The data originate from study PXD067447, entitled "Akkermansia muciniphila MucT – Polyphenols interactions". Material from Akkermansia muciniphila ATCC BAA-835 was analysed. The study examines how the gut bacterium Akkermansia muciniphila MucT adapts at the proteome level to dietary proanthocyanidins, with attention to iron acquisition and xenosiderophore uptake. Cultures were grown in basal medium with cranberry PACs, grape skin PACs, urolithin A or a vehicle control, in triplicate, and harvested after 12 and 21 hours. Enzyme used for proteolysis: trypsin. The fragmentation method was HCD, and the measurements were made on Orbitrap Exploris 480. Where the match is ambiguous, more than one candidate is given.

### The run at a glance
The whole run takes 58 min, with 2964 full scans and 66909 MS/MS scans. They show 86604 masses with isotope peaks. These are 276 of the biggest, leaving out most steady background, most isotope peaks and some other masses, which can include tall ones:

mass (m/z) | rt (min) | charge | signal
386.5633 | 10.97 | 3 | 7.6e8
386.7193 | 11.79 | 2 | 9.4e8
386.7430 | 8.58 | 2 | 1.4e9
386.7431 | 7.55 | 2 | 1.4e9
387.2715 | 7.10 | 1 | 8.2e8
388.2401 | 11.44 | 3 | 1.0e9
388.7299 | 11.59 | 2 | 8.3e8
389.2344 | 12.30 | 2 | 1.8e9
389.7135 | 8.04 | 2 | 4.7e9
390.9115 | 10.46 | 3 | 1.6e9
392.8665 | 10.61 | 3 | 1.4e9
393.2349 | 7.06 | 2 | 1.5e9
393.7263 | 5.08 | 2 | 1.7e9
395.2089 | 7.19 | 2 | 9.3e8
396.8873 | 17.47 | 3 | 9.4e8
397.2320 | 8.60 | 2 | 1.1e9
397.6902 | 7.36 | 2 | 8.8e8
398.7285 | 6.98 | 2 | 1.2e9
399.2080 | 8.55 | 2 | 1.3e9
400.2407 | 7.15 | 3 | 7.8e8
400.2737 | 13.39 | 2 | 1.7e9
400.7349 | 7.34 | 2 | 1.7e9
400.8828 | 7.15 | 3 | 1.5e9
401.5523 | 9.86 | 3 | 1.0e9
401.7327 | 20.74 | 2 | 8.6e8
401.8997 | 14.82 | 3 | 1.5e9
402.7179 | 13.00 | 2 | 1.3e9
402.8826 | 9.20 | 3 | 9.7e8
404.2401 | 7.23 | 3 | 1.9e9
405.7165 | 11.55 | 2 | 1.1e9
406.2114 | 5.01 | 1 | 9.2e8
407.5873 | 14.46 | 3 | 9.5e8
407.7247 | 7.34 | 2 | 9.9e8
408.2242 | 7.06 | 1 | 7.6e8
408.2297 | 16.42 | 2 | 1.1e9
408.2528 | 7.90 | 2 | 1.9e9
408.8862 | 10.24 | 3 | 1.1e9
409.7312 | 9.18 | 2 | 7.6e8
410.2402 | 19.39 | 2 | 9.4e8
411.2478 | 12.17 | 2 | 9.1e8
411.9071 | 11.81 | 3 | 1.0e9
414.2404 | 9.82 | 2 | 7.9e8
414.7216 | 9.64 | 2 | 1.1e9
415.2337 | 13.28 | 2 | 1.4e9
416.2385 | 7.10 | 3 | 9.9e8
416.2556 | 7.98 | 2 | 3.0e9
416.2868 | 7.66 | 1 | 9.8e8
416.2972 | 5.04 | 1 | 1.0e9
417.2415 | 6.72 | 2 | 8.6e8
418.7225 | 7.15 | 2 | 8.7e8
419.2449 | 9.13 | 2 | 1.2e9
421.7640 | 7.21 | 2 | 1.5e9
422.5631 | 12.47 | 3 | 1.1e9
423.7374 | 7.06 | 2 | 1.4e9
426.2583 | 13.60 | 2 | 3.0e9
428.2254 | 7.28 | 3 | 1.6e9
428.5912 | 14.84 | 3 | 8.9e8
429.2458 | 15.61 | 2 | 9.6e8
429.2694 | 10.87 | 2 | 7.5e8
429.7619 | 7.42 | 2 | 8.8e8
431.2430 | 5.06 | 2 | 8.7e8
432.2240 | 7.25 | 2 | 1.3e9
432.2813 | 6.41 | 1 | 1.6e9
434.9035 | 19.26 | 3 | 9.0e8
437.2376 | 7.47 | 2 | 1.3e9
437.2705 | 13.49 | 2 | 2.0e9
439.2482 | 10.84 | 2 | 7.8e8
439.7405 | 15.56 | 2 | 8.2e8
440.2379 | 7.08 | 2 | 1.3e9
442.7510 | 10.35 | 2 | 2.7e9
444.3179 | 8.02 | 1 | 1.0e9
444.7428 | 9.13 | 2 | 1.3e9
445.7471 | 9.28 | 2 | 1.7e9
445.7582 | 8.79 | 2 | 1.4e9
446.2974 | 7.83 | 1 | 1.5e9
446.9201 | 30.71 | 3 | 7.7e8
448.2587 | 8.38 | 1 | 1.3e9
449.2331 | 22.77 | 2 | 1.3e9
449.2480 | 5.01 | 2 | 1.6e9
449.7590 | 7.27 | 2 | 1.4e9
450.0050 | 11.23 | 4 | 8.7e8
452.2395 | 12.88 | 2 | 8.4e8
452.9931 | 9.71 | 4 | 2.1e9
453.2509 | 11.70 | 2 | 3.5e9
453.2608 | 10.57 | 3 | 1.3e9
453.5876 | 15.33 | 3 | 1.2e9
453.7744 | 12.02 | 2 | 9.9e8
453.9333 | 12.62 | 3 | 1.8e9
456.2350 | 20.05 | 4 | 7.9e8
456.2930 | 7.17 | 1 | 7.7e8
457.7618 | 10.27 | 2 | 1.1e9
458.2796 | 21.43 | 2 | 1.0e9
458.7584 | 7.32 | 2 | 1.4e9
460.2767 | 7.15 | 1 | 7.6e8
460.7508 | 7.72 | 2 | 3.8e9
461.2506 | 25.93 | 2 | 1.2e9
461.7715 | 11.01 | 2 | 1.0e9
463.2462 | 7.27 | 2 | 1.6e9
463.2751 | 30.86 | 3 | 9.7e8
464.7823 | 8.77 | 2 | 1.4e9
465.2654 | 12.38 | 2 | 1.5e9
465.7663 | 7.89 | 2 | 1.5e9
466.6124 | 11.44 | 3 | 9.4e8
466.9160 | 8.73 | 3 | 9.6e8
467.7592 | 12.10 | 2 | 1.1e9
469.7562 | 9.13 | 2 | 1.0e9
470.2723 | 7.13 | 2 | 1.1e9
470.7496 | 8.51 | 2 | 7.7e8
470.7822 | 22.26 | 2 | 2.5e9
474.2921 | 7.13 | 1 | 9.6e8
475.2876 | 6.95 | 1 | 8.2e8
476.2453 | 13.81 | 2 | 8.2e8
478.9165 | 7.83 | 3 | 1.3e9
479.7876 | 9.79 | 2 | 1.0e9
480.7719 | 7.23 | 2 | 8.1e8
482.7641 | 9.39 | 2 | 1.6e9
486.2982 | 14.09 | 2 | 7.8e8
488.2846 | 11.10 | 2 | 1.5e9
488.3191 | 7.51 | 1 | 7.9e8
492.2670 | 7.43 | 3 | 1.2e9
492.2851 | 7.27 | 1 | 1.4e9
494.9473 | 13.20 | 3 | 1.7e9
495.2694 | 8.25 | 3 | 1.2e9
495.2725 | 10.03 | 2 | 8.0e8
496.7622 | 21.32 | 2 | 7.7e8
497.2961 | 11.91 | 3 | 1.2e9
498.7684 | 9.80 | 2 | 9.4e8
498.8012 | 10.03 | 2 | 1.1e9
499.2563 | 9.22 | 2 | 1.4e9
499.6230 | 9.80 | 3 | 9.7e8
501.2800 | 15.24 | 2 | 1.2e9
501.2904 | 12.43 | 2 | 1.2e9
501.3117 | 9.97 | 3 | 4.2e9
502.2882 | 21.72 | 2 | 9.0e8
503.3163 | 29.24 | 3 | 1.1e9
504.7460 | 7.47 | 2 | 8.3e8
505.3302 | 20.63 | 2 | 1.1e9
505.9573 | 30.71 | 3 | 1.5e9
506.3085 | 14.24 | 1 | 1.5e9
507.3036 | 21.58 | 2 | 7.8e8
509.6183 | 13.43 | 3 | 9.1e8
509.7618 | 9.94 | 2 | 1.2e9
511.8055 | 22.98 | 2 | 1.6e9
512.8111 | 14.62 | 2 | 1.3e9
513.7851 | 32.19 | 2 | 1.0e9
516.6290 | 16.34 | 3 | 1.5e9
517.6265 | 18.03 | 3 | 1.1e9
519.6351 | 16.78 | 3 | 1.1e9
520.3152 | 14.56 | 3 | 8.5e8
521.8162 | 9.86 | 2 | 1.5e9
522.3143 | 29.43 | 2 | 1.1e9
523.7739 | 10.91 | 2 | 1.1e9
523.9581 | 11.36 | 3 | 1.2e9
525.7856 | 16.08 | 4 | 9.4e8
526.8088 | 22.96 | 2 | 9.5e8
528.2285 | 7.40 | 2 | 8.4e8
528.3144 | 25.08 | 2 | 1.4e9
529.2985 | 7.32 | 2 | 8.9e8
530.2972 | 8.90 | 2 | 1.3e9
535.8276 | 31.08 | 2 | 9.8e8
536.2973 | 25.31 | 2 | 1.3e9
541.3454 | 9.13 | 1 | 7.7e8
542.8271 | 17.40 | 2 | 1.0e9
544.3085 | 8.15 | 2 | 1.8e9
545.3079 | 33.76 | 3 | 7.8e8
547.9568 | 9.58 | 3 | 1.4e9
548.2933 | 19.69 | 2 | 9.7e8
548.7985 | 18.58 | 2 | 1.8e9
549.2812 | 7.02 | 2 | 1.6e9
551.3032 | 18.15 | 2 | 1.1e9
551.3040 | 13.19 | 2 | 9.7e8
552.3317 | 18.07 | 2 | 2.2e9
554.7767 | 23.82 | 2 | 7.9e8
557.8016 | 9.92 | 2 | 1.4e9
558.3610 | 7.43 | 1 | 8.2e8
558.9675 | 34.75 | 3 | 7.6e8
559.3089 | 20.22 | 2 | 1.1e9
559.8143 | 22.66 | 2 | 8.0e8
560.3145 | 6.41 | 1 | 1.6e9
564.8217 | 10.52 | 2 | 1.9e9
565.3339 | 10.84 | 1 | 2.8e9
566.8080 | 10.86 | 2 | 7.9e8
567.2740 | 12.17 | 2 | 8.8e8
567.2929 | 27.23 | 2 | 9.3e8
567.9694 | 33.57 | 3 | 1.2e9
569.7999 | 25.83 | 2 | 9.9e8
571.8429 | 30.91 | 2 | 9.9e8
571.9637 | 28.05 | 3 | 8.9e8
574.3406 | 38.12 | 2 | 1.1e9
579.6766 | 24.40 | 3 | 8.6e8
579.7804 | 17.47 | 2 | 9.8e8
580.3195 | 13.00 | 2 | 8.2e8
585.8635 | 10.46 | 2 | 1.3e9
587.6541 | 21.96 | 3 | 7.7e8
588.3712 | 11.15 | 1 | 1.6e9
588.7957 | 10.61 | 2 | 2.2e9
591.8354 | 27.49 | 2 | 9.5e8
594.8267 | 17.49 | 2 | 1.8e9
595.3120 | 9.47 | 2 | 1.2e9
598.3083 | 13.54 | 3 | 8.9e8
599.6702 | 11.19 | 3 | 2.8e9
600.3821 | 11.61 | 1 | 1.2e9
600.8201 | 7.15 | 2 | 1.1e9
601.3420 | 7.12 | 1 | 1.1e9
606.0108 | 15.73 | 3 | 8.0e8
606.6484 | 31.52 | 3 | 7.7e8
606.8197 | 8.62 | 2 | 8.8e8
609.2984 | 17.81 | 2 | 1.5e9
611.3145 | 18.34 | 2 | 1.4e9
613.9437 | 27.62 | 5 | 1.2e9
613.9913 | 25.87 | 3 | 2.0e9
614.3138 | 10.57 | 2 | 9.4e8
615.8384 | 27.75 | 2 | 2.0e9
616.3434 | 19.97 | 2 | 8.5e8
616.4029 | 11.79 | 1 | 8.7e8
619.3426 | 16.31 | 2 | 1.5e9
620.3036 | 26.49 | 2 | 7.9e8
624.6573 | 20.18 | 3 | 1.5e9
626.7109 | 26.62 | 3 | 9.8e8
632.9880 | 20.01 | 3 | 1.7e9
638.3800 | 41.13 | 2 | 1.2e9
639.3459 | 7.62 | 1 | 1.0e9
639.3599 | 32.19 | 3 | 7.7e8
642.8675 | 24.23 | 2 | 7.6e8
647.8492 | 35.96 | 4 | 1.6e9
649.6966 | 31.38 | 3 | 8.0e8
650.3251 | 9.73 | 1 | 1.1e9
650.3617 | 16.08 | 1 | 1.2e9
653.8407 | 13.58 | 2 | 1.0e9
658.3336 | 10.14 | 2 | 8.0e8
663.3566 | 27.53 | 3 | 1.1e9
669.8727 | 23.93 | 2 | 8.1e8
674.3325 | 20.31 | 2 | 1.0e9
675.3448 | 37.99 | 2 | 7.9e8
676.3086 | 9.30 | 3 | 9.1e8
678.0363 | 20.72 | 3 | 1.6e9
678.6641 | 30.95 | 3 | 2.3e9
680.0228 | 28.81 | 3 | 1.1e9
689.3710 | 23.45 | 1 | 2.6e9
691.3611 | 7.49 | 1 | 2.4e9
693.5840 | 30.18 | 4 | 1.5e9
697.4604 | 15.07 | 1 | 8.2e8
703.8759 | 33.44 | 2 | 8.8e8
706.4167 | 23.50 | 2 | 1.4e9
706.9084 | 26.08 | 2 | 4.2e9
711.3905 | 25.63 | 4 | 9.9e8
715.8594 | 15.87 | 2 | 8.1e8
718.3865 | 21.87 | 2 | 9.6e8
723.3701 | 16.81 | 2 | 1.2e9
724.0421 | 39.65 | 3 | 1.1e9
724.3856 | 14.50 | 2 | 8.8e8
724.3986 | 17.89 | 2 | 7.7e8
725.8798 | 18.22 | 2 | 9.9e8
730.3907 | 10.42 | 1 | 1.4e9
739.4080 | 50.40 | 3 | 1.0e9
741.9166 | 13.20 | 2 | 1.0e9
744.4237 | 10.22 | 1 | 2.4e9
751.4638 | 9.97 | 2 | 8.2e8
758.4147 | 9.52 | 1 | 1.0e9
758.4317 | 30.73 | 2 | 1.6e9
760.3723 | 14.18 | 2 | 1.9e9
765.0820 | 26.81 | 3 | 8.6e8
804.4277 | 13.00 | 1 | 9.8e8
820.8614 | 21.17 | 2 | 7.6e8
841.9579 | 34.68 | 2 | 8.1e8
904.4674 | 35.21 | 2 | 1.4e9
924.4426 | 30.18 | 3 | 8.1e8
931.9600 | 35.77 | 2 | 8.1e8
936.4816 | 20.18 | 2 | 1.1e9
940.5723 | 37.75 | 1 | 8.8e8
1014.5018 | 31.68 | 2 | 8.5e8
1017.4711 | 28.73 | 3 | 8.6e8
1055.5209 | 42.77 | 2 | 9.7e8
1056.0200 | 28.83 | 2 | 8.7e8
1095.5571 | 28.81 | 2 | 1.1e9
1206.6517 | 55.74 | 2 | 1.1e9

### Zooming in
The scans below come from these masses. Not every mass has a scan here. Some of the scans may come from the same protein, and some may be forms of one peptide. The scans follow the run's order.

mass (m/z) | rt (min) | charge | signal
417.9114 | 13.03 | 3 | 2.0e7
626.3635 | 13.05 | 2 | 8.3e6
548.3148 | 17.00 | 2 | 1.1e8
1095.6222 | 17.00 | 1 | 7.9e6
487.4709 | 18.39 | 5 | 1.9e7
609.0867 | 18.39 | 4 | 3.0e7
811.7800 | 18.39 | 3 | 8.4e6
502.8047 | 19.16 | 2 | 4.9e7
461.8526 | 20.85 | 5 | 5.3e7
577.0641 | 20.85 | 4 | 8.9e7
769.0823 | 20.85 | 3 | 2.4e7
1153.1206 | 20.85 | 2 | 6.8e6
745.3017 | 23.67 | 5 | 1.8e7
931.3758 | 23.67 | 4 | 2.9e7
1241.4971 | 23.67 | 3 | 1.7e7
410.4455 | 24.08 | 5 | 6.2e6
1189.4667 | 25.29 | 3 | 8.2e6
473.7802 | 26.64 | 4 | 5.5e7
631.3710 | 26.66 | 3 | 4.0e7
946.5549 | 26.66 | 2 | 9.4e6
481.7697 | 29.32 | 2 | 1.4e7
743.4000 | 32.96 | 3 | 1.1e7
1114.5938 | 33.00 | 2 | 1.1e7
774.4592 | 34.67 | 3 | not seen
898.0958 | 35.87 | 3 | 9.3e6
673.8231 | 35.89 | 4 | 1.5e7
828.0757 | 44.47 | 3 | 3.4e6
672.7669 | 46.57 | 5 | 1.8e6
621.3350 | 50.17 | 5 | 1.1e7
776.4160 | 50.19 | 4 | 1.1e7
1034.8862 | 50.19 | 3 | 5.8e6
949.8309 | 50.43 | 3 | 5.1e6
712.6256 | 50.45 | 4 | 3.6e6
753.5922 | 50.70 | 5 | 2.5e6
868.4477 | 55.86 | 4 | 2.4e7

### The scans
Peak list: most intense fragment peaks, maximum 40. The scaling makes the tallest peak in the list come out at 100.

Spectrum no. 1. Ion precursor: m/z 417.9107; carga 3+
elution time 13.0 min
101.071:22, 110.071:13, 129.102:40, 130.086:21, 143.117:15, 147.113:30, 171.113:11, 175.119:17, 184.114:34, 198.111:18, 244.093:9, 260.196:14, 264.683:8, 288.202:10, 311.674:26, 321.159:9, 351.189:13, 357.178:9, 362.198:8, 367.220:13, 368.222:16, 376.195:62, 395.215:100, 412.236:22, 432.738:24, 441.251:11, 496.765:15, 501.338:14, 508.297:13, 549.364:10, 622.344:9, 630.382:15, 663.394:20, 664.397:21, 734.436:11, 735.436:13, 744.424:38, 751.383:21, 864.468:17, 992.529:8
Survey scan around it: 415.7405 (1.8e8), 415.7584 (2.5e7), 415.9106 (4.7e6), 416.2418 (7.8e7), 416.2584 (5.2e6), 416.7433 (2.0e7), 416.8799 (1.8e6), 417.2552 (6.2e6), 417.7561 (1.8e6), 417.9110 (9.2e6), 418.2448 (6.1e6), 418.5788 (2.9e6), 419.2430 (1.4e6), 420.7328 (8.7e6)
Call: RTHLNELQLK (firm)
Source protein: RNA polymerase, sigma-24 subunit, ECF subfamily (Amuc_0459, B2UNI5)
Identified fragments:
- b3, 395.22
- b6^2, 376.20
- y1-18, 129.10
- y6, 744.42
- y1, 147.11
- b5^2, 311.67
- b7^2, 432.74
- p-17^3, 412.24
- immonium Q, 101.07
- b6, 751.38
- y1-17, 130.09
- b3^2, 198.11
- b7, 864.47
- b8^2, 496.77
- y5, 630.38
- y4, 501.34
- y2, 260.20
- b4, 508.30
- immonium H, 110.07
- a3, 367.22
- int(LNE), 357.18
- b5, 622.34
- int(NE), 244.09
- b8, 992.53

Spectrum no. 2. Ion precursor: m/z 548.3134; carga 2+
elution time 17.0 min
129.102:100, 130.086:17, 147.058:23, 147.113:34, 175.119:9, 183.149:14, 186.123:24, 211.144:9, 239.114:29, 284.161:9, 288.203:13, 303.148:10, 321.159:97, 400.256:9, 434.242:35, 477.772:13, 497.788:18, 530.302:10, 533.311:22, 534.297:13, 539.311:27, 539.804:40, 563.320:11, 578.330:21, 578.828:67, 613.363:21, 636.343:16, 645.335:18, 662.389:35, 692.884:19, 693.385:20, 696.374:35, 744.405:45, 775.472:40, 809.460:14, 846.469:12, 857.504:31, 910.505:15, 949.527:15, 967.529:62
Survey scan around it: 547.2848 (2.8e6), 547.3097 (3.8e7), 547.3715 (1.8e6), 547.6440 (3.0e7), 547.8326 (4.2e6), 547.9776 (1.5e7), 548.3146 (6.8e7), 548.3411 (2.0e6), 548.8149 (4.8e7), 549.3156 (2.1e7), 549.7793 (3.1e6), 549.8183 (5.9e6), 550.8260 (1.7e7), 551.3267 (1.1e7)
Call: THLNELQLK (good)
Source protein: RNA polymerase, sigma-24 subunit, ECF subfamily (Amuc_0459, B2UNI5)
Identified fragments:
- y1-18, 129.10
- y1, 147.11
- y7, 857.50
- b2, 239.11
- p-18^2, 539.31
- y8^2, 497.79
- y1-17, 130.09

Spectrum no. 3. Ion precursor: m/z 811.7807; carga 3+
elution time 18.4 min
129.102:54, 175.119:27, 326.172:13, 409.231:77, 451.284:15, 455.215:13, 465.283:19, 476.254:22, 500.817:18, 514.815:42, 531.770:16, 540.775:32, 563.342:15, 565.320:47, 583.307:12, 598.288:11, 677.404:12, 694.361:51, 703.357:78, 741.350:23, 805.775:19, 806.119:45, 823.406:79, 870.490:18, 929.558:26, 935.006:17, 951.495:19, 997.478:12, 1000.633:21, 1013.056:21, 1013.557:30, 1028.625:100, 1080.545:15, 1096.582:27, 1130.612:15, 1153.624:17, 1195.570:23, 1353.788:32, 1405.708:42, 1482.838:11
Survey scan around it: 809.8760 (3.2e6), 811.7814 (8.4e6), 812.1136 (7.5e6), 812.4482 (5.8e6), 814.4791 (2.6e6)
Call: KIASRPYIVPLDEKEEGVPHR (firm)
Source protein: NUDIX hydrolase (Amuc_0278, B2UMR4)
Identified fragments:
- b9, 1028.63
- y7, 823.41
- y12^2, 703.36
- y3, 409.23
- y6, 694.36
- y5, 565.32
- b9^2, 514.82
- y12, 1405.71
- y9^2, 540.78
- b12, 1353.79
- b18^2 iso1, 1013.56
- y19^2, 1096.58
- y1, 175.12
- b8, 929.56
- y10, 1195.57
- y8^2, 476.25
- a9, 1000.63
- b18^2, 1013.06
- b8^2, 465.28
- p-18^3, 805.78
- y8, 951.50
- b15^2, 870.49
- b16^2, 935.01
- y9-18^2, 531.77
- y9, 1080.55
- b10^2, 563.34
- int(PLD), 326.17
- int(PLDE), 455.22
- b12^2, 677.40
- int(PLDEK), 583.31
- b13, 1482.84
- y10^2, 598.29

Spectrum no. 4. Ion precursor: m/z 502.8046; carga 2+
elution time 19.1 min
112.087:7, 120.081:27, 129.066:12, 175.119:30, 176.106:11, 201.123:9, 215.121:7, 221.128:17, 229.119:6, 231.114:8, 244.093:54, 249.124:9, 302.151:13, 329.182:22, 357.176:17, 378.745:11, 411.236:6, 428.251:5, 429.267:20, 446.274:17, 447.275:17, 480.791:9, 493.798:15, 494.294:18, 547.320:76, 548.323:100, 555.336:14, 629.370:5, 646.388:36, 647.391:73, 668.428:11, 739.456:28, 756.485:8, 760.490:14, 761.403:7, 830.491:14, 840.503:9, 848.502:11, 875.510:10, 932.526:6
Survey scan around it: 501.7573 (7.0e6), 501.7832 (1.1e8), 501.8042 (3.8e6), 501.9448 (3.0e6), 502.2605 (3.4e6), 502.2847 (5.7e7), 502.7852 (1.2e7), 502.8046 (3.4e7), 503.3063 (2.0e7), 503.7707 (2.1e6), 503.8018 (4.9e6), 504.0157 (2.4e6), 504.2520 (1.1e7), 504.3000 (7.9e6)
Call: FTALQLRR (good)
Source protein: NUDIX hydrolase (Amuc_0278, B2UMR4)
Identified fragments:
- y1, 175.12
- y6-17, 739.46
- immonium F, 120.08
- y7^2, 429.27
- p-17^2, 494.29
- a2, 221.13
- p-18^2, 493.80
- y4-17, 555.34
- b7, 830.49
- b3-18, 302.15
- y6^2, 378.75
- y5-17, 668.43
- y7-17, 840.50
- b2, 249.12
- b2-18, 231.11
- y6, 756.49
- immonium R-17, 112.09
Probably mixed in: AGDLVTGTIR, charge 2, m/z 501.78; its peaks: b2 129.07, b3 244.09, b4 357.18, y4 446.27, y5 547.32, y6 646.39

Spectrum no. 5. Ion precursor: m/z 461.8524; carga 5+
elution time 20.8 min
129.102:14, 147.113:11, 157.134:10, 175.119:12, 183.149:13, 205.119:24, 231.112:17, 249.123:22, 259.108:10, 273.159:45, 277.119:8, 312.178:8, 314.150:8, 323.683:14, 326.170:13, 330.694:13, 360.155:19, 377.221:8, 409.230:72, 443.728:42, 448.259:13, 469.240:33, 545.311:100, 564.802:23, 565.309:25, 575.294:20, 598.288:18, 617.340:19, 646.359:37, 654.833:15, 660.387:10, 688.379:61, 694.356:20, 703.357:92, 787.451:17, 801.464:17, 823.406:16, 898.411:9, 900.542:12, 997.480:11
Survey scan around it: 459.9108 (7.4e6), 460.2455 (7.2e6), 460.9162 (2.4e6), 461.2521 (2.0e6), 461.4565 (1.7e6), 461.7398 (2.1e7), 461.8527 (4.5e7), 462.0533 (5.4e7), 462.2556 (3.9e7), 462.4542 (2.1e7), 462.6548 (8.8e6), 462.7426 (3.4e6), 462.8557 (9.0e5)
Relative to scan 3, the neutral mass is about 128.09 Da lighter. The peaks in common include that scan's y1, y3, y6, y7, y10^2 and y12^2. Moved by the same mass: scan 3's b8 to 801.46 (b7 here).
Call: IASRPYIVPLDEKEEGVPHR (firm)
Source protein: NUDIX hydrolase (Amuc_0278, B2UMR4)
Identified fragments:
- y12^2, 703.36
- y3, 409.23
- b6, 688.38
- y12^3, 469.24
- y3^2, 205.12
- y6, 694.36
- y10^2, 598.29
- b7, 801.46
- y7, 823.41
- y11^2, 654.83
- int(PLD), 326.17
- y1, 175.12
- a6, 660.39
- a2, 157.13
- y2, 312.18
Probably mixed in: EFTPAMVK, charge 2, m/z 461.74; its peaks: y1 147.11, b2 277.12, y3 377.22, y4 448.26, y5 545.31, y6 646.36

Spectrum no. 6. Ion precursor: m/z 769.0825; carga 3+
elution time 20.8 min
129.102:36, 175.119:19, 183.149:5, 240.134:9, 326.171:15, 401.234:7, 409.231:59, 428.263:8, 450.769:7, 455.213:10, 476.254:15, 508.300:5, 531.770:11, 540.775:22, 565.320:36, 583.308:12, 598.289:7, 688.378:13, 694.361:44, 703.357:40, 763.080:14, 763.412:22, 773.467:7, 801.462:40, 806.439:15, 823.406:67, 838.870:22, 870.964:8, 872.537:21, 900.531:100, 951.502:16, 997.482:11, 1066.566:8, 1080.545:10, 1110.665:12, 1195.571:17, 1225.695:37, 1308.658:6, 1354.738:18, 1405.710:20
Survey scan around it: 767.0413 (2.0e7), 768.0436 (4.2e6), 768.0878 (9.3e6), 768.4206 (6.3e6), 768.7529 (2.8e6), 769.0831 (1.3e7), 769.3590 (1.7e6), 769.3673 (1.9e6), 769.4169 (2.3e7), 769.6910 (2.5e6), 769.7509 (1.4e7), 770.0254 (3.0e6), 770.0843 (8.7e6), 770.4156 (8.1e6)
Same neutral mass as scan 5, at another charge and at about the same time. The peaks in common include scan 5's b6, b7, y1, y3, y6, y7, y10^2 and y12^2.
Call: IASRPYIVPLDEKEEGVPHR (firm)
Source protein: NUDIX hydrolase (Amuc_0278, B2UMR4)
Identified fragments:
- b8, 900.53
- y7, 823.41
- y3, 409.23
- y6, 694.36
- b7, 801.46
- y12^2, 703.36
- b11, 1225.70
- y5, 565.32
- y9^2, 540.78
- p-17^3, 763.41
- a8, 872.54
- y12, 1405.71
- y1, 175.12
- b12, 1354.74
- y10, 1195.57
- y8, 951.50
- b14^2, 806.44
- int(PLD), 326.17
- y8^2, 476.25
- p-18^3, 763.08
- b6, 688.38
- int(PLDEK), 583.31
- b10, 1110.67
- y9-18^2, 531.77
- int(PLDE), 455.21
- y9, 1080.55
- b15^2, 870.96
- b4, 428.26
- y10^2, 598.29
- b8^2, 450.77
- a7, 773.47
- b7^2, 401.23
- y11, 1308.66
- y4, 508.30

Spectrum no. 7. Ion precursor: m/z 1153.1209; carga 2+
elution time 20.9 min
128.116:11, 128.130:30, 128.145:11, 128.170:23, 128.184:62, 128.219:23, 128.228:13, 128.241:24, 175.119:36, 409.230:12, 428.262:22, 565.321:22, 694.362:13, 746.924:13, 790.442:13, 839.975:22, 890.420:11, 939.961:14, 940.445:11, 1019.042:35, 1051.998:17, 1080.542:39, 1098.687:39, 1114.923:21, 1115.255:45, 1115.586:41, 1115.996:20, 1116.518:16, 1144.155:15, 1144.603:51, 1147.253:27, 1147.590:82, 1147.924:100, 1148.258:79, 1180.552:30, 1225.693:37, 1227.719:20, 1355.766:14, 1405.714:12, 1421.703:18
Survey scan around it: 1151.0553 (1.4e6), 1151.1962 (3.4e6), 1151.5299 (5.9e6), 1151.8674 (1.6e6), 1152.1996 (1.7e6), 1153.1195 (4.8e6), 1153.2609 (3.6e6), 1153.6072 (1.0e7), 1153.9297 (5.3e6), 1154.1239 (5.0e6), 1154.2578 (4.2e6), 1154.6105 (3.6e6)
The same neutral mass as scan 6, in a different charge state and at about the same time. Recurring here: scan 6's b4, b11, y1, y3, y5, y6, y9 and y12.
Call: IASRPYIVPLDEKEEGVPHR (good)
Source protein: NUDIX hydrolase (Amuc_0278, B2UMR4)
Identified fragments:
- p-17^2, 1144.60
- y9, 1080.54
- b11, 1225.69
- y1, 175.12
- y5, 565.32
- b4, 428.26
- y6, 694.36
- y3, 409.23
- y12, 1405.71

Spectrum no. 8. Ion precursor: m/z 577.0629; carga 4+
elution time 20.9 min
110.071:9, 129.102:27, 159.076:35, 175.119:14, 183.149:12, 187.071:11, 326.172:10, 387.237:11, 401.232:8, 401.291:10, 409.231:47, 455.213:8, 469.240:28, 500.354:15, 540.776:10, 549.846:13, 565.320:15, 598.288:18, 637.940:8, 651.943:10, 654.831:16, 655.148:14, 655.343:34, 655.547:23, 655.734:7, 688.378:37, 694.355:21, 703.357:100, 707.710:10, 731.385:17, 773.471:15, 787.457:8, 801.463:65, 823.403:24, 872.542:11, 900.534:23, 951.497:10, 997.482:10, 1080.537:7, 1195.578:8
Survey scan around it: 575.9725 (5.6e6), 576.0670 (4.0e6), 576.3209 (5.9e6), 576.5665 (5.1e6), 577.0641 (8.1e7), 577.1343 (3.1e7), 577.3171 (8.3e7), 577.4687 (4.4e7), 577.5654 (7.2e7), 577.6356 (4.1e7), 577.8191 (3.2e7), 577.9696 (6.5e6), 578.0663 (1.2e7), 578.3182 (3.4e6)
Same neutral mass as scan 5, at another charge and at about the same time. The peaks in common include scan 5's y1, y3, y6, y7, y10^2, y11^2, y12^2 and y12^3.
Call: IASRPYIVPLDEKEEGVPHR (firm)
Source protein: NUDIX hydrolase (Amuc_0278, B2UMR4)
Identified fragments:
- y12^2, 703.36
- b7, 801.46
- y3, 409.23
- b6, 688.38
- int(AS), 159.08
- y12^3, 469.24
- y7, 823.40
- b8, 900.53
- y6, 694.36
- y10^2, 598.29
- y19^3, 731.39
- y11^2, 654.83
- y5, 565.32
- a7, 773.47
- y1, 175.12
- int(EG), 187.07
- int(PLD), 326.17
- y18^3, 707.71
- y9^2, 540.78
- y8, 951.50
- immonium H, 110.07
- b7^2, 401.23
- y10, 1195.58
- int(PLDE), 455.21
- y9, 1080.54

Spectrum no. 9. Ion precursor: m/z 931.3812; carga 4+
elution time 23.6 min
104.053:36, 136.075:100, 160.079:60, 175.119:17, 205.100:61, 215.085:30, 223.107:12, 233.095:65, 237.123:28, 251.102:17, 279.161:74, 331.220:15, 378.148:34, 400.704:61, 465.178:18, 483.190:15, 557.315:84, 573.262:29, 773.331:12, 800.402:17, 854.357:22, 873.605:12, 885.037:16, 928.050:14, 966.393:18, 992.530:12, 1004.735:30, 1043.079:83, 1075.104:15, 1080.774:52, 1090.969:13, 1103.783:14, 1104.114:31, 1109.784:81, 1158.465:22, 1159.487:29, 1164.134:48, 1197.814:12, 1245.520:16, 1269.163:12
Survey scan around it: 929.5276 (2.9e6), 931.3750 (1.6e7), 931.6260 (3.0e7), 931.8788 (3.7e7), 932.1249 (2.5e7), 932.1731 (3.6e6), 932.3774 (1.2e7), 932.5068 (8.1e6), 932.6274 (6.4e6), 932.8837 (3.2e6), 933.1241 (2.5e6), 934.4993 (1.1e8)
Call: MTYSLDDDEYGDHTEKDMNMADETDGADPERR (firm)
Source protein: RNA polymerase, sigma-24 subunit, ECF subfamily (Amuc_0459, B2UNI5)
Identified fragments:
- immonium Y, 136.08
- y4, 557.32
- y27^3, 1043.08
- y29^3, 1109.78
- y4^2, 279.16
- b2, 233.10
- y7^2, 400.70
- a2, 205.10
- y28^3, 1080.77
- y30^3, 1164.13
- immonium M, 104.05
- b3-18, 378.15
- y26^3, 1004.74
- b2-18, 215.09
- y10^2, 573.26
- y20^2, 1159.49
- y15^2, 854.36
- y25^3, 966.39
- b4-18, 465.18
- y1, 175.12
- int(YS), 251.10
- y7, 800.40
- y22^2, 1245.52
- y23^3, 885.04
- y2, 331.22
- b4, 483.19
- y24^3, 928.05
- y19^2, 1090.97
- int(YS-28), 223.11
- y31^3, 1197.81
- y20^3, 773.33

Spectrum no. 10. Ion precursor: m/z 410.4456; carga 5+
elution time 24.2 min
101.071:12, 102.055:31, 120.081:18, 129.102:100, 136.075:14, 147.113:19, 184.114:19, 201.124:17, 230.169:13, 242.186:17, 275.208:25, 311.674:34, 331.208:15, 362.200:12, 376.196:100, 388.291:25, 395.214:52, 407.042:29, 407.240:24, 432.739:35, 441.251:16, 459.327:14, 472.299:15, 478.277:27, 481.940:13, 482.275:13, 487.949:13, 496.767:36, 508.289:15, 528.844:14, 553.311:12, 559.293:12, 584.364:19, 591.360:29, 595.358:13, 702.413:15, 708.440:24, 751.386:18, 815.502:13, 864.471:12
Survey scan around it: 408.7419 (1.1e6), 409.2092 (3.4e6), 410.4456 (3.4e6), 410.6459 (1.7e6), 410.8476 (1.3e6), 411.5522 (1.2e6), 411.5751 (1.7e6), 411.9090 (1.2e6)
Compared with scan 1, this peptide measures about 796.48 Da heavier. Recurring here: that scan's b3, b5^2, b6, b6^2, b7, b7^2, b8^2 and y1.
Call: RTHLNELQLKINEALKK (firm)
Source protein: RNA polymerase, sigma-24 subunit, ECF subfamily (Amuc_0459, B2UNI5)
Identified fragments:
- b6^2, 376.20
- y1-18, 129.10
- b3, 395.21
- b8^2, 496.77
- b7^2, 432.74
- b5^2, 311.67
- immonium E, 102.06
- p-17^5, 407.04
- y3, 388.29
- y2, 275.21
- p-17^5 iso1, 407.24
- y10-17^2, 584.36
- y1, 147.11
- b6, 751.39
- int(LK), 242.19
- y8^2, 472.30
- y6, 702.41
- y9^2, 528.84
- y4, 459.33
- y4^2, 230.17
- y7, 815.50
- immonium Q, 101.07
- b7, 864.47
- b9^2, 553.31

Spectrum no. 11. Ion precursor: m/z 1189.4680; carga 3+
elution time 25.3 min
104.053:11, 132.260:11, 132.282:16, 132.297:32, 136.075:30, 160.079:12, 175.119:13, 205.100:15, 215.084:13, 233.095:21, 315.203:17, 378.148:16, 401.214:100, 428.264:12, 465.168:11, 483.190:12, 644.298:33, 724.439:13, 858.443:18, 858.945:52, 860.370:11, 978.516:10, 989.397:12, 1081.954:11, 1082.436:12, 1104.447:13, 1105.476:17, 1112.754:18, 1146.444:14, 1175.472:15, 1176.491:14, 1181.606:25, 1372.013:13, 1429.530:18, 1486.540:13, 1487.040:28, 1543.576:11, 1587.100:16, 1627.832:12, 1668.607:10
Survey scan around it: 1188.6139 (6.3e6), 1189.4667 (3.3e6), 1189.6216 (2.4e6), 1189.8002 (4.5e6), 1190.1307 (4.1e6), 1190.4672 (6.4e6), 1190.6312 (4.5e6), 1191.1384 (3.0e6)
Compared with scan 9, the neutral mass is about 156.11 Da lighter. The peaks in common include scan 9's b2, b4 and y1. Shifted by that mass: that scan's y7 to 644.30 (y6 here).
Call: MTYSLDDDEYGDHTEKDMNMADETDGADPER (good)
Source protein: RNA polymerase, sigma-24 subunit, ECF subfamily (Amuc_0459, B2UNI5)
Identified fragments:
- y3, 401.21
- y6, 644.30
- immonium Y, 136.08
- b2, 233.10
- b3-18, 378.15
- y11, 1175.47
- a2, 205.10
- y1, 175.12
- y10, 1104.45
- b2-18, 215.08
- b4, 483.19
- y8, 860.37
- immonium M, 104.05

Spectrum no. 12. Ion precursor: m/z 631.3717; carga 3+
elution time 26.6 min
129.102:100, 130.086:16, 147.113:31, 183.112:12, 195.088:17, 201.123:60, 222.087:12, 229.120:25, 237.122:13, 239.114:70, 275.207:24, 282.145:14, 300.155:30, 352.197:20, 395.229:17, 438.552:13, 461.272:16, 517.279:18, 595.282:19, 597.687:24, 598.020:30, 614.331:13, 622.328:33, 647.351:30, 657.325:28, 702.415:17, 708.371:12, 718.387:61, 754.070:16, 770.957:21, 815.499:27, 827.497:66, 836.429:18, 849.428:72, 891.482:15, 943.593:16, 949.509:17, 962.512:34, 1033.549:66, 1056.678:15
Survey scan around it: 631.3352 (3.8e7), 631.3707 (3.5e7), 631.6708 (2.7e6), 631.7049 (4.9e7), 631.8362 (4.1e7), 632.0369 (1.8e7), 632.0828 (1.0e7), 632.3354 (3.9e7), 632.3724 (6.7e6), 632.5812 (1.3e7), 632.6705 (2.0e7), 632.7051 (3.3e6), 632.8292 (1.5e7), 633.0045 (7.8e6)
Relative to scan 10, the neutral mass is about 156.10 Da lighter. Recurring here: that scan's y1, y2, y6 and y7. Moved by the same mass: that scan's b3 to 239.11 (b2 here), b6 to 595.28 (b5 here), b7 to 708.37 (b6 here).
Call: THLNELQLKINEALKK (firm)
Source protein: RNA polymerase, sigma-24 subunit, ECF subfamily (Amuc_0459, B2UNI5)
Identified fragments:
- y1-18, 129.10
- b2, 239.11
- y14^2, 827.50
- y1, 147.11
- y15^3 iso1, 598.02
- y7, 815.50
- y15^3, 597.69
- y2, 275.21
- y13^2, 770.96
- b3, 352.20
- b5, 595.28
- b7, 836.43
- b8, 949.51
- y6, 702.42
- y1-17, 130.09
- y8, 943.59
- y9, 1056.68
- b6, 708.37
Probably mixed in: EVALMAWGEKK, charge 2, m/z 631.33; its peaks: b2 229.12, b3 300.16, y4 461.27, y5 647.35, y6 718.39, y7 849.43, y8 962.51, y9 1033.55

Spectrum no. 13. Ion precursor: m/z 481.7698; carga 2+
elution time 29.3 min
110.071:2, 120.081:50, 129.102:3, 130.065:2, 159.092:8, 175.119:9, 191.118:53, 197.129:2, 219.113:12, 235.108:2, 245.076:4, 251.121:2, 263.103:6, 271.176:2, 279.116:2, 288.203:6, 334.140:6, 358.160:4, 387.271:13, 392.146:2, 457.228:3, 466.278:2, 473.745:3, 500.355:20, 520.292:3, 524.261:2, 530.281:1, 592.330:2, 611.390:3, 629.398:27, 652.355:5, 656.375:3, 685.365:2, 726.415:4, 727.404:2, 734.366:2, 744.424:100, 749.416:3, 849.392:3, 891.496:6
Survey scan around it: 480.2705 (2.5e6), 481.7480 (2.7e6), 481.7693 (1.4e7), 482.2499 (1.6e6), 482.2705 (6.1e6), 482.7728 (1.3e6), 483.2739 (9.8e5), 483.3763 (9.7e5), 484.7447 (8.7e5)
Call: AFDELVIR (firm)
Source protein: RNA polymerase, sigma-24 subunit, ECF subfamily (Amuc_0459, B2UNI5)
Identified fragments:
- y6, 744.42
- a2, 191.12
- immonium F, 120.08
- y5, 629.40
- y4, 500.36
- y3, 387.27
- b2, 219.11
- y1, 175.12
- y7, 891.50
- int(FD), 263.10
- b3, 334.14
- y2, 288.20
- int(DE), 245.08
- int(DEL), 358.16
- y6-18, 726.42
- y5-18, 611.39
- int(DELV), 457.23
- int(FD-28), 235.11
- y2-17, 271.18
- int(FDE), 392.15
- y6-17, 727.40

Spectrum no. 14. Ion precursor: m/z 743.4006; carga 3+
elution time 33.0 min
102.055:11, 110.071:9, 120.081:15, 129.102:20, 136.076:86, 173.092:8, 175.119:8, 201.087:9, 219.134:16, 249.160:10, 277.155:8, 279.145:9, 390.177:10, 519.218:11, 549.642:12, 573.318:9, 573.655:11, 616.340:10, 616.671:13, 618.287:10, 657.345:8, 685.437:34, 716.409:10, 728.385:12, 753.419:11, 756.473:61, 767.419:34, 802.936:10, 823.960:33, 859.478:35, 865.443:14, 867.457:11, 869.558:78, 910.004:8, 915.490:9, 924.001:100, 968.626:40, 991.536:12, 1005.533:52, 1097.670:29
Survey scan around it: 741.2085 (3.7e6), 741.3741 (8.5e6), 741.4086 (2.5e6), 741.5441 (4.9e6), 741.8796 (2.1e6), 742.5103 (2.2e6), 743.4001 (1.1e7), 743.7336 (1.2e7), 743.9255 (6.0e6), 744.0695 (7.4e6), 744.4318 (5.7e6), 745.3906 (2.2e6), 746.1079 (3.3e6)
Call: SRLHYAHKELQGLLAEYLS (good)
Source protein: RNA polymerase, sigma-24 subunit, ECF subfamily (Amuc_0459, B2UNI5)
Identified fragments:
- b16^2, 924.00
- immonium Y, 136.08
- b17^2, 1005.53
- b15^2, 859.48
- b13^2, 767.42
- b14^2, 823.96
- y2, 219.13
- b7, 865.44
- b6, 728.39
- immonium E, 102.06
- int(YL-28), 249.16
- b16-17^2, 915.49
- int(AE), 201.09
- immonium H, 110.07
- b5, 657.35
- int(AE-28), 173.09
- int(YL), 277.16
Probably mixed in: FGGQEVIAGNIIIR, charge 2, m/z 743.92; its peaks: y1 175.12, b4 390.18, b5 519.22, b6 618.29, y6 685.44, y7 756.47, y8 869.56, y9 968.63, y10 1097.67

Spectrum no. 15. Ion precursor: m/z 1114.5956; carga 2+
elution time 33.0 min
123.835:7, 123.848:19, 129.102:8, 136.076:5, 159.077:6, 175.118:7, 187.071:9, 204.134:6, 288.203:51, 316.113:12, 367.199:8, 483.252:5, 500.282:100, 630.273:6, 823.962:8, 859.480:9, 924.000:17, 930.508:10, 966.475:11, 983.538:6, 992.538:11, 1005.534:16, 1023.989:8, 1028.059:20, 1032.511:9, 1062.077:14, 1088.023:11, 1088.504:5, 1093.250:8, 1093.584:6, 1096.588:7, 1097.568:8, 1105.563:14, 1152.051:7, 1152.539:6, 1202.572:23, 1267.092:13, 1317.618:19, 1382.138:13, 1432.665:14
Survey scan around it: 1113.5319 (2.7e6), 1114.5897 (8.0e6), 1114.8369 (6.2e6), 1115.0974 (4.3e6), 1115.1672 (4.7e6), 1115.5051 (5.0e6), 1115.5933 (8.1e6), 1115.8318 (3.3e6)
The same neutral mass as scan 14, in a different charge state and at about the same time. Shared peaks include that scan's b14^2, b15^2, b16^2 and b17^2.
Call: SRLHYAHKELQGLLAEYLS (good)
Source protein: RNA polymerase, sigma-24 subunit, ECF subfamily (Amuc_0459, B2UNI5)
Identified fragments:
- b16^2, 924.00
- b17^2, 1005.53
- b18^2, 1062.08
- b9-17, 1105.56
- b15^2, 859.48
- b14^2, 823.96
- immonium Y, 136.08

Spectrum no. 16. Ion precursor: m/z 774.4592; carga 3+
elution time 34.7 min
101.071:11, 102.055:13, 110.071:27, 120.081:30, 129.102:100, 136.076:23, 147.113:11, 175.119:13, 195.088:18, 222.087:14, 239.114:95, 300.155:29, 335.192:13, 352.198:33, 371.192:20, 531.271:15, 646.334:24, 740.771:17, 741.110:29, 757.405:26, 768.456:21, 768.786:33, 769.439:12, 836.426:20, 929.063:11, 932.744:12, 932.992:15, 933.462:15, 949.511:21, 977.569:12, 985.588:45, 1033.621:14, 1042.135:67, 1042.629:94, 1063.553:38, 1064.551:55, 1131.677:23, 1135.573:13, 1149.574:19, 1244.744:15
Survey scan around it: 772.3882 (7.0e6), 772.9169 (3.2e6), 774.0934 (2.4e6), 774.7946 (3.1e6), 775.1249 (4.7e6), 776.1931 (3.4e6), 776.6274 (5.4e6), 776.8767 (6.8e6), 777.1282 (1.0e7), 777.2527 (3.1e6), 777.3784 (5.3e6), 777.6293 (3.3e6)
Relative to scan 12, this peptide measures about 429.26 Da heavier. The peaks in common include scan 12's b2, b3, b7, b8 and y1. Shifted by that mass, divided by the ion's charge: that scan's y6 to 1131.68 (y10 here), y13^2 to 985.59 (y17^2 here), y14^2 to 1042.14 (y18^2 here), y15^3 to 740.77 (y19^3 here).
Call: THLNELQLKINEALKKLSTK (good)
Source protein: RNA polymerase, sigma-24 subunit, ECF subfamily (Amuc_0459, B2UNI5)
Identified fragments:
- y1-18, 129.10
- b2, 239.11
- y18^2 iso1, 1042.63
- y18^2, 1042.14
- y17^2, 985.59
- b3, 352.20
- p-17^3, 768.79
- y19^3 iso1, 741.11
- immonium H, 110.07
- y10, 1131.68
- p-18^3, 768.46
- b8, 949.51
- b7, 836.43
- int(ELQ), 371.19
- y19^3, 740.77
- y18-17^2, 1033.62
- immonium E, 102.06
- y3, 335.19
- y1, 147.11
- immonium Q, 101.07

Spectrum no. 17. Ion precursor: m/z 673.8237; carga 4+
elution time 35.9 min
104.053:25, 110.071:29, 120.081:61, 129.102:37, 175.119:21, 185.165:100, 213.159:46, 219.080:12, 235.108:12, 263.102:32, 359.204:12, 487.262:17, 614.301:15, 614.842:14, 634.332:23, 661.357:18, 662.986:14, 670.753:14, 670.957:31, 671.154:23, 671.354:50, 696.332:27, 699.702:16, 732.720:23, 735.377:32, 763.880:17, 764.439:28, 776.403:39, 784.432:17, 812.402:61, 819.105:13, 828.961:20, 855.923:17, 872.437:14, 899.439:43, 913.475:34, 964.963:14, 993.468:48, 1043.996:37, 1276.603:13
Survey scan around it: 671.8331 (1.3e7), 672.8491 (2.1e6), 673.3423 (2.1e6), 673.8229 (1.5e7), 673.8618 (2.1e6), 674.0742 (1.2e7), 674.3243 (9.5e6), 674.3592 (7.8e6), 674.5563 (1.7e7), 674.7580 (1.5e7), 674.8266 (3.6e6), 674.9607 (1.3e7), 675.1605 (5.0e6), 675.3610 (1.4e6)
Call: VLFDMTGMSSPHLEQFHTFGAPSR (firm)
Source protein: NUDIX hydrolase (Amuc_0278, B2UMR4)
Identified fragments:
- a2, 185.17
- immonium F, 120.08
- y14^2, 812.40
- y18^2, 993.47
- b2, 213.16
- y16^2, 899.44
- y19^2, 1044.00
- y7, 735.38
- int(FD), 263.10
- immonium H, 110.07
- y19^3, 696.33
- immonium M, 104.05
- y6, 634.33
- y1, 175.12
- y13^2, 763.88
- y5, 487.26
- y15^2, 855.92
- y17^2, 964.96
- y8, 872.44
- y11, 1276.60
- int(FD-28), 235.11
- int(MS), 219.08
- y3, 359.20

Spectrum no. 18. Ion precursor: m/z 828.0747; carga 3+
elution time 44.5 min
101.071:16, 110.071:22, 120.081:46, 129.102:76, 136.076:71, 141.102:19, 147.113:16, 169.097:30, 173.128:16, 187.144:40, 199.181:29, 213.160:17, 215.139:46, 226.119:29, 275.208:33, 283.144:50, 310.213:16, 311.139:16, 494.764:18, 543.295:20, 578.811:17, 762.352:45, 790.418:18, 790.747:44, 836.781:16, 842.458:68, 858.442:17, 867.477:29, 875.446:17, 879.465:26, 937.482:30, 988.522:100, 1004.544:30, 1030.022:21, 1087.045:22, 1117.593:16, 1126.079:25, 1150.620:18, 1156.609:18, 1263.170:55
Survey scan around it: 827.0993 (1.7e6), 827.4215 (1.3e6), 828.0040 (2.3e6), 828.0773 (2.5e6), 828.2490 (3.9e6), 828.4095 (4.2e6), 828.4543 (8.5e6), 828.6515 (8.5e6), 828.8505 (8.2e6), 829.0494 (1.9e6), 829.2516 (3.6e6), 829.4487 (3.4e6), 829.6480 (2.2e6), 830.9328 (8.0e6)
Call: YFNGQSAFYTWLHSIAVNHAR (tentative)
Source protein: RNA polymerase, sigma-24 subunit, ECF subfamily (Amuc_0459, B2UNI5), if the peptide is right
Identified fragments:
- immonium Y, 136.08
- a2, 283.14
- immonium F, 120.08
- y9, 1004.54
- y8, 867.48
- immonium H, 110.07
- immonium Q, 101.07
- b2, 311.14

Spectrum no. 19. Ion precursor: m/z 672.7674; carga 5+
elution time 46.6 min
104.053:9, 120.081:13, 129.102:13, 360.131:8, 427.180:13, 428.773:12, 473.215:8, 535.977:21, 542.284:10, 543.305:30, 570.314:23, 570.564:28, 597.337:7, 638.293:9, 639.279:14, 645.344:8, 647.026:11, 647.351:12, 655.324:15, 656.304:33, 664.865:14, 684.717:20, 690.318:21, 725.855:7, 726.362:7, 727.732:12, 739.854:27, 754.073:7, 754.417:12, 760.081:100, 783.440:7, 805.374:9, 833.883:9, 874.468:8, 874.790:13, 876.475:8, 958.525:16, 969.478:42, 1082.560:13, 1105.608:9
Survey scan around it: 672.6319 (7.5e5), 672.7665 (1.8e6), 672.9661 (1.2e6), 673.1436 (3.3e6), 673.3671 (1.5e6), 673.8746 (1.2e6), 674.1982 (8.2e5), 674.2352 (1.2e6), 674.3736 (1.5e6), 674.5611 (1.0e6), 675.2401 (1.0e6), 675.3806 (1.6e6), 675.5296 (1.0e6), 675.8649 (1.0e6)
Call: TRWVPVDDLPELAFDHRDIIDLALERVR (good)
Source protein: NUDIX hydrolase (Amuc_0278, B2UMR4)
Identified fragments:
- y19^3, 760.08
- b8, 969.48
- b4, 543.31
- y13^3, 535.98
- y17^3, 684.72
- immonium F, 120.08
- int(PVDD), 427.18
- b9, 1082.56
- y18^3, 727.73
- y7^2, 428.77
- y16^3, 647.03
- y22^3, 874.47

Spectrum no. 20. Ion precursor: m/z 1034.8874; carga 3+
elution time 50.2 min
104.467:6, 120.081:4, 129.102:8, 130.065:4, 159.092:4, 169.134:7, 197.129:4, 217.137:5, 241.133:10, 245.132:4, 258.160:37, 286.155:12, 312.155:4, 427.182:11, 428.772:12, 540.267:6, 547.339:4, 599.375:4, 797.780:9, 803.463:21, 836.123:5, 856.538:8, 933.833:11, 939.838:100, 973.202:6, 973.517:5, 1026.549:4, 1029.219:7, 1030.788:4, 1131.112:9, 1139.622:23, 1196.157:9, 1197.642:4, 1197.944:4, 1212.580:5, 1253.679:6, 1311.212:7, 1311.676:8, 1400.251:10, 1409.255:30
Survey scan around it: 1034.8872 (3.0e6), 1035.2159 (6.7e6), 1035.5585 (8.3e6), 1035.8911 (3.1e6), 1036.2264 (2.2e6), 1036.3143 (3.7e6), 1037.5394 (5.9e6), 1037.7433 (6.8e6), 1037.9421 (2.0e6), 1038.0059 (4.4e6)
Call: WVPVDDLPELAFDHRDIIDLALERVR (good)
Source protein: NUDIX hydrolase (Amuc_0278, B2UMR4)
Identified fragments:
- y24^3, 939.84
- a2, 258.16
- y24^2, 1409.26
- y19^2, 1139.62
- y13^2, 803.46
- b2, 286.16
- y7^2, 428.77
- int(PVDD), 427.18
- y24-18^2, 1400.25
- y19-17^2, 1131.11
- y20^2, 1196.16
- y7, 856.54
- p-17^3, 1029.22
- int(VP-28), 169.13
- int(PVDDL), 540.27
- y21^2, 1253.68
- int(PVD), 312.16
- immonium W, 159.09
- int(VP), 197.13
- immonium F, 120.08
- y10^2, 599.38

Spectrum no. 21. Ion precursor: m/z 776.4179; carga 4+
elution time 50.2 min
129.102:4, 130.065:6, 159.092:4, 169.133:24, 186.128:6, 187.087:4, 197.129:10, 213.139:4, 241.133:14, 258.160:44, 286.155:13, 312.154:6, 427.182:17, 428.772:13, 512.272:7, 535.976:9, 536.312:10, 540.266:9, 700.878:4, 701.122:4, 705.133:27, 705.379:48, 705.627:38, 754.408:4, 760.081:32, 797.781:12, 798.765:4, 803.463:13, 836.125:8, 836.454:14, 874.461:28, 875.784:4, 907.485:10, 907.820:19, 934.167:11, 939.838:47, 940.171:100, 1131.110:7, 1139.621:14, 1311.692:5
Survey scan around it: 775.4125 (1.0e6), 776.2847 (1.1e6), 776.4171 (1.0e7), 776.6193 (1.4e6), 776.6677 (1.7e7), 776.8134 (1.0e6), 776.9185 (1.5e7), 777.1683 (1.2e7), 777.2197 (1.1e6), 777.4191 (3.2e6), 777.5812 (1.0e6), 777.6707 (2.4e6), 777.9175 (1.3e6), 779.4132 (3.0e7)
The same neutral mass as scan 20, at another charge and at about the same time. Shared peaks include that scan's b2, y7^2, y13^2, y19^2 and y24^3.
Call: WVPVDDLPELAFDHRDIIDLALERVR (good)
Source protein: NUDIX hydrolase (Amuc_0278, B2UMR4)
Identified fragments:
- y24^3 iso1, 940.17
- y24^4 iso1, 705.38
- y24^3, 939.84
- a2, 258.16
- y24^4 iso2, 705.63
- y19^3, 760.08
- y22^3, 874.46
- y24^4, 705.13
- y23^3 iso1, 907.82
- int(PVDD), 427.18
- y21^3 iso1, 836.45
- y19^2, 1139.62
- y7^2, 428.77
- b2, 286.16
- y13^2, 803.46
- y20^3, 797.78
- y13^3 iso1, 536.31
- y23^3, 907.49
- y13^3, 535.98
- int(PVDDL), 540.27
- y21^3, 836.13
- y19-17^2, 1131.11
- int(PVD), 312.15
- immonium W, 159.09

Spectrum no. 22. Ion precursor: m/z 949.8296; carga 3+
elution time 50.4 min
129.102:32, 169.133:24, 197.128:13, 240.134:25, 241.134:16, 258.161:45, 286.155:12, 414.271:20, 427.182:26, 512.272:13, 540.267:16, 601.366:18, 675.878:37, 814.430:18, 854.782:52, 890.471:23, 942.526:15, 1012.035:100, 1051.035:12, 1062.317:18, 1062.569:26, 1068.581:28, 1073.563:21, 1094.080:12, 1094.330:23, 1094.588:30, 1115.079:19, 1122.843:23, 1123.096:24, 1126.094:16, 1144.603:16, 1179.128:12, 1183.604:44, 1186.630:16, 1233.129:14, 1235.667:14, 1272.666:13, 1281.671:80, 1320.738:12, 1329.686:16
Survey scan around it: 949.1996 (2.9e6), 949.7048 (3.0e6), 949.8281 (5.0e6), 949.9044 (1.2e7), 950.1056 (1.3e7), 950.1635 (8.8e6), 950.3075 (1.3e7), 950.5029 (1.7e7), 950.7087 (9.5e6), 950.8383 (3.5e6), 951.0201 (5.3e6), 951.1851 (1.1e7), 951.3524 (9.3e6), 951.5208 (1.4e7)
Against scan 20, the neutral mass is about 255.17 Da lighter. The peaks in common include scan 20's b2. Shifted by that mass, divided by the ion's charge: that scan's y7 to 601.37 (y5 here), y13^2 to 675.88 (y11^2 here), y19^2 to 1012.04 (y17^2 here), y20^2 to 1068.58 (y18^2 here), y21^2 to 1126.09 (y19^2 here).
Call: WVPVDDLPELAFDHRDIIDLALER (good)
Source protein: NUDIX hydrolase (Amuc_0278, B2UMR4)
Identified fragments:
- y17^2, 1012.04
- y22^2, 1281.67
- y22^3, 854.78
- a2, 258.16
- y20^2, 1183.60
- y11^2, 675.88
- y18^2, 1068.58
- int(PVDD), 427.18
- int(VP-28), 169.13
- y15-17^2, 890.47
- y5, 601.37
- int(PVDDL), 540.27
- y19^2, 1126.09
- y21^2, 1233.13
- int(VP), 197.13
- b22^2, 1272.67
- b2, 286.16

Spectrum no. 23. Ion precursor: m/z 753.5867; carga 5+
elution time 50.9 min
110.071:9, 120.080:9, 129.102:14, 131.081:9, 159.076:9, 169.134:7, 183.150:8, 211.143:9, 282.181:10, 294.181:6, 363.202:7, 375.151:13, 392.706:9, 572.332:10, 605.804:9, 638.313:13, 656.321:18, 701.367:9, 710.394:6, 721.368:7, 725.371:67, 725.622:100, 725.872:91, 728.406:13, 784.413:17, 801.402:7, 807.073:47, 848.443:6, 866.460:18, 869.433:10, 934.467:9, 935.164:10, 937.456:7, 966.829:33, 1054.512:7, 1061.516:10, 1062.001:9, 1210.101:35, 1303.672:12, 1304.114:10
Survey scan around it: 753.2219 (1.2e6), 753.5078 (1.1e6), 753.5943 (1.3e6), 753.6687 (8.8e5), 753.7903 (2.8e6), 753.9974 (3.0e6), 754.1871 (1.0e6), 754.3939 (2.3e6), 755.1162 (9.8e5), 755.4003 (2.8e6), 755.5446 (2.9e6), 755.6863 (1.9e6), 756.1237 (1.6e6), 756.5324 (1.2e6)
Call: SADTPLAPLPPVSVPTVADQVWRMWQHPDFHIR (good)
Source protein: TonB C-terminal domain-containing protein (Amuc_0285, B2UMS1)
Identified fragments:
- y19^3, 807.07
- y19^2, 1210.10
- y24^3, 966.83
- b9, 866.46
- b7, 656.32
- y6, 784.41
- b7-18, 638.31
- b4, 375.15
- int(PLA), 282.18
- y4, 572.33
- y16^2, 1061.52
- y6^2, 392.71
- a2, 131.08
- immonium H, 110.07
- immonium F, 120.08
- y23^3, 934.47
- b2, 159.08
- int(PPV), 294.18
- b9-18, 848.44

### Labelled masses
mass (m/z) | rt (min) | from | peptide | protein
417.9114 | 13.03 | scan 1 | RTHLNELQLK | RNA polymerase, sigma-24 subunit, ECF subfamily (B2UNI5)
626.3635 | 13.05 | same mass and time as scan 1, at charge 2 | RTHLNELQLK | RNA polymerase, sigma-24 subunit, ECF subfamily (B2UNI5)
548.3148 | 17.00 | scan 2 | THLNELQLK | RNA polymerase, sigma-24 subunit, ECF subfamily (B2UNI5)
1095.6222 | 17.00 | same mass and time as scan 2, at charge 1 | THLNELQLK | RNA polymerase, sigma-24 subunit, ECF subfamily (B2UNI5)
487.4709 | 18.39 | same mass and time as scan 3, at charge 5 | KIASRPYIVPLDEKEEGVPHR | NUDIX hydrolase (B2UMR4)
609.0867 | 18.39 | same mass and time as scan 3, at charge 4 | KIASRPYIVPLDEKEEGVPHR | NUDIX hydrolase (B2UMR4)
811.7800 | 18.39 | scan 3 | KIASRPYIVPLDEKEEGVPHR | NUDIX hydrolase (B2UMR4)
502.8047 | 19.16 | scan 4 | FTALQLRR | NUDIX hydrolase (B2UMR4)
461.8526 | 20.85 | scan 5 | IASRPYIVPLDEKEEGVPHR | NUDIX hydrolase (B2UMR4)
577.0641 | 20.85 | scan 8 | IASRPYIVPLDEKEEGVPHR | NUDIX hydrolase (B2UMR4)
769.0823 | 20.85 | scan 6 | IASRPYIVPLDEKEEGVPHR | NUDIX hydrolase (B2UMR4)
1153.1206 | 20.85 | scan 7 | IASRPYIVPLDEKEEGVPHR | NUDIX hydrolase (B2UMR4)
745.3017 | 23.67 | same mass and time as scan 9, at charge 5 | MTYSLDDDEYGDHTEKDMNMADETDGADPERR | RNA polymerase, sigma-24 subunit, ECF subfamily (B2UNI5)
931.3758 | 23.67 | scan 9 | MTYSLDDDEYGDHTEKDMNMADETDGADPERR | RNA polymerase, sigma-24 subunit, ECF subfamily (B2UNI5)
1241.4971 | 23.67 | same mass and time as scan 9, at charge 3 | MTYSLDDDEYGDHTEKDMNMADETDGADPERR | RNA polymerase, sigma-24 subunit, ECF subfamily (B2UNI5)
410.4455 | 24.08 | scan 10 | RTHLNELQLKINEALKK | RNA polymerase, sigma-24 subunit, ECF subfamily (B2UNI5)
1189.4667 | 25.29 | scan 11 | MTYSLDDDEYGDHTEKDMNMADETDGADPER | RNA polymerase, sigma-24 subunit, ECF subfamily (B2UNI5)
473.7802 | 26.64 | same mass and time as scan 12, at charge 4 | THLNELQLKINEALKK | RNA polymerase, sigma-24 subunit, ECF subfamily (B2UNI5)
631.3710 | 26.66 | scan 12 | THLNELQLKINEALKK | RNA polymerase, sigma-24 subunit, ECF subfamily (B2UNI5)
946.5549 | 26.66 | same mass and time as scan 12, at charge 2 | THLNELQLKINEALKK | RNA polymerase, sigma-24 subunit, ECF subfamily (B2UNI5)
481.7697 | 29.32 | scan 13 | AFDELVIR | RNA polymerase, sigma-24 subunit, ECF subfamily (B2UNI5)
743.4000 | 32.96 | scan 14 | SRLHYAHKELQGLLAEYLS | RNA polymerase, sigma-24 subunit, ECF subfamily (B2UNI5)
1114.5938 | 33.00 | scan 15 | SRLHYAHKELQGLLAEYLS | RNA polymerase, sigma-24 subunit, ECF subfamily (B2UNI5)
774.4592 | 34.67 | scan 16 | THLNELQLKINEALKKLSTK | RNA polymerase, sigma-24 subunit, ECF subfamily (B2UNI5)
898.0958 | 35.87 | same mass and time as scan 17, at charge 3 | VLFDMTGMSSPHLEQFHTFGAPSR | NUDIX hydrolase (B2UMR4)
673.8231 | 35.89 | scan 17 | VLFDMTGMSSPHLEQFHTFGAPSR | NUDIX hydrolase (B2UMR4)
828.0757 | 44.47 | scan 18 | YFNGQSAFYTWLHSIAVNHAR (uncertain) | RNA polymerase, sigma-24 subunit, ECF subfamily (B2UNI5), if the peptide is right
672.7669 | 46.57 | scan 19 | TRWVPVDDLPELAFDHRDIIDLALERVR | NUDIX hydrolase (B2UMR4)
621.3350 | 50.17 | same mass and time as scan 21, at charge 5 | WVPVDDLPELAFDHRDIIDLALERVR | NUDIX hydrolase (B2UMR4)
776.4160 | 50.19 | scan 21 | WVPVDDLPELAFDHRDIIDLALERVR | NUDIX hydrolase (B2UMR4)
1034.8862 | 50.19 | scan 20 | WVPVDDLPELAFDHRDIIDLALERVR | NUDIX hydrolase (B2UMR4)
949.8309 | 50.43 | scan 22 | WVPVDDLPELAFDHRDIIDLALER | NUDIX hydrolase (B2UMR4)
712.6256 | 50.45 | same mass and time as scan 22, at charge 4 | WVPVDDLPELAFDHRDIIDLALER | NUDIX hydrolase (B2UMR4)
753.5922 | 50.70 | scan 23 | SADTPLAPLPPVSVPTVADQVWRMWQHPDFHIR | TonB C-terminal domain-containing protein (B2UMS1)
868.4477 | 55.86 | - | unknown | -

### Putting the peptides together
- Scans 1, 2, 9, 10, 11, 12, 13, 14, 15 and 16: 9 peptides of RNA polymerase, sigma-24 subunit, ECF subfamily (Amuc_0459, B2UNI5). These scans cover residues 26-33, 99-150 and 181-199 of its 199 residues. Scan 18 may belong here too.
- Scans 3, 4, 5, 6, 7, 8, 17, 19, 20, 21 and 22: 7 peptides of NUDIX hydrolase (Amuc_0278, B2UMR4). These scans cover residues 63-86, 131-158, 176-183 and 201-221 of its 240 residues.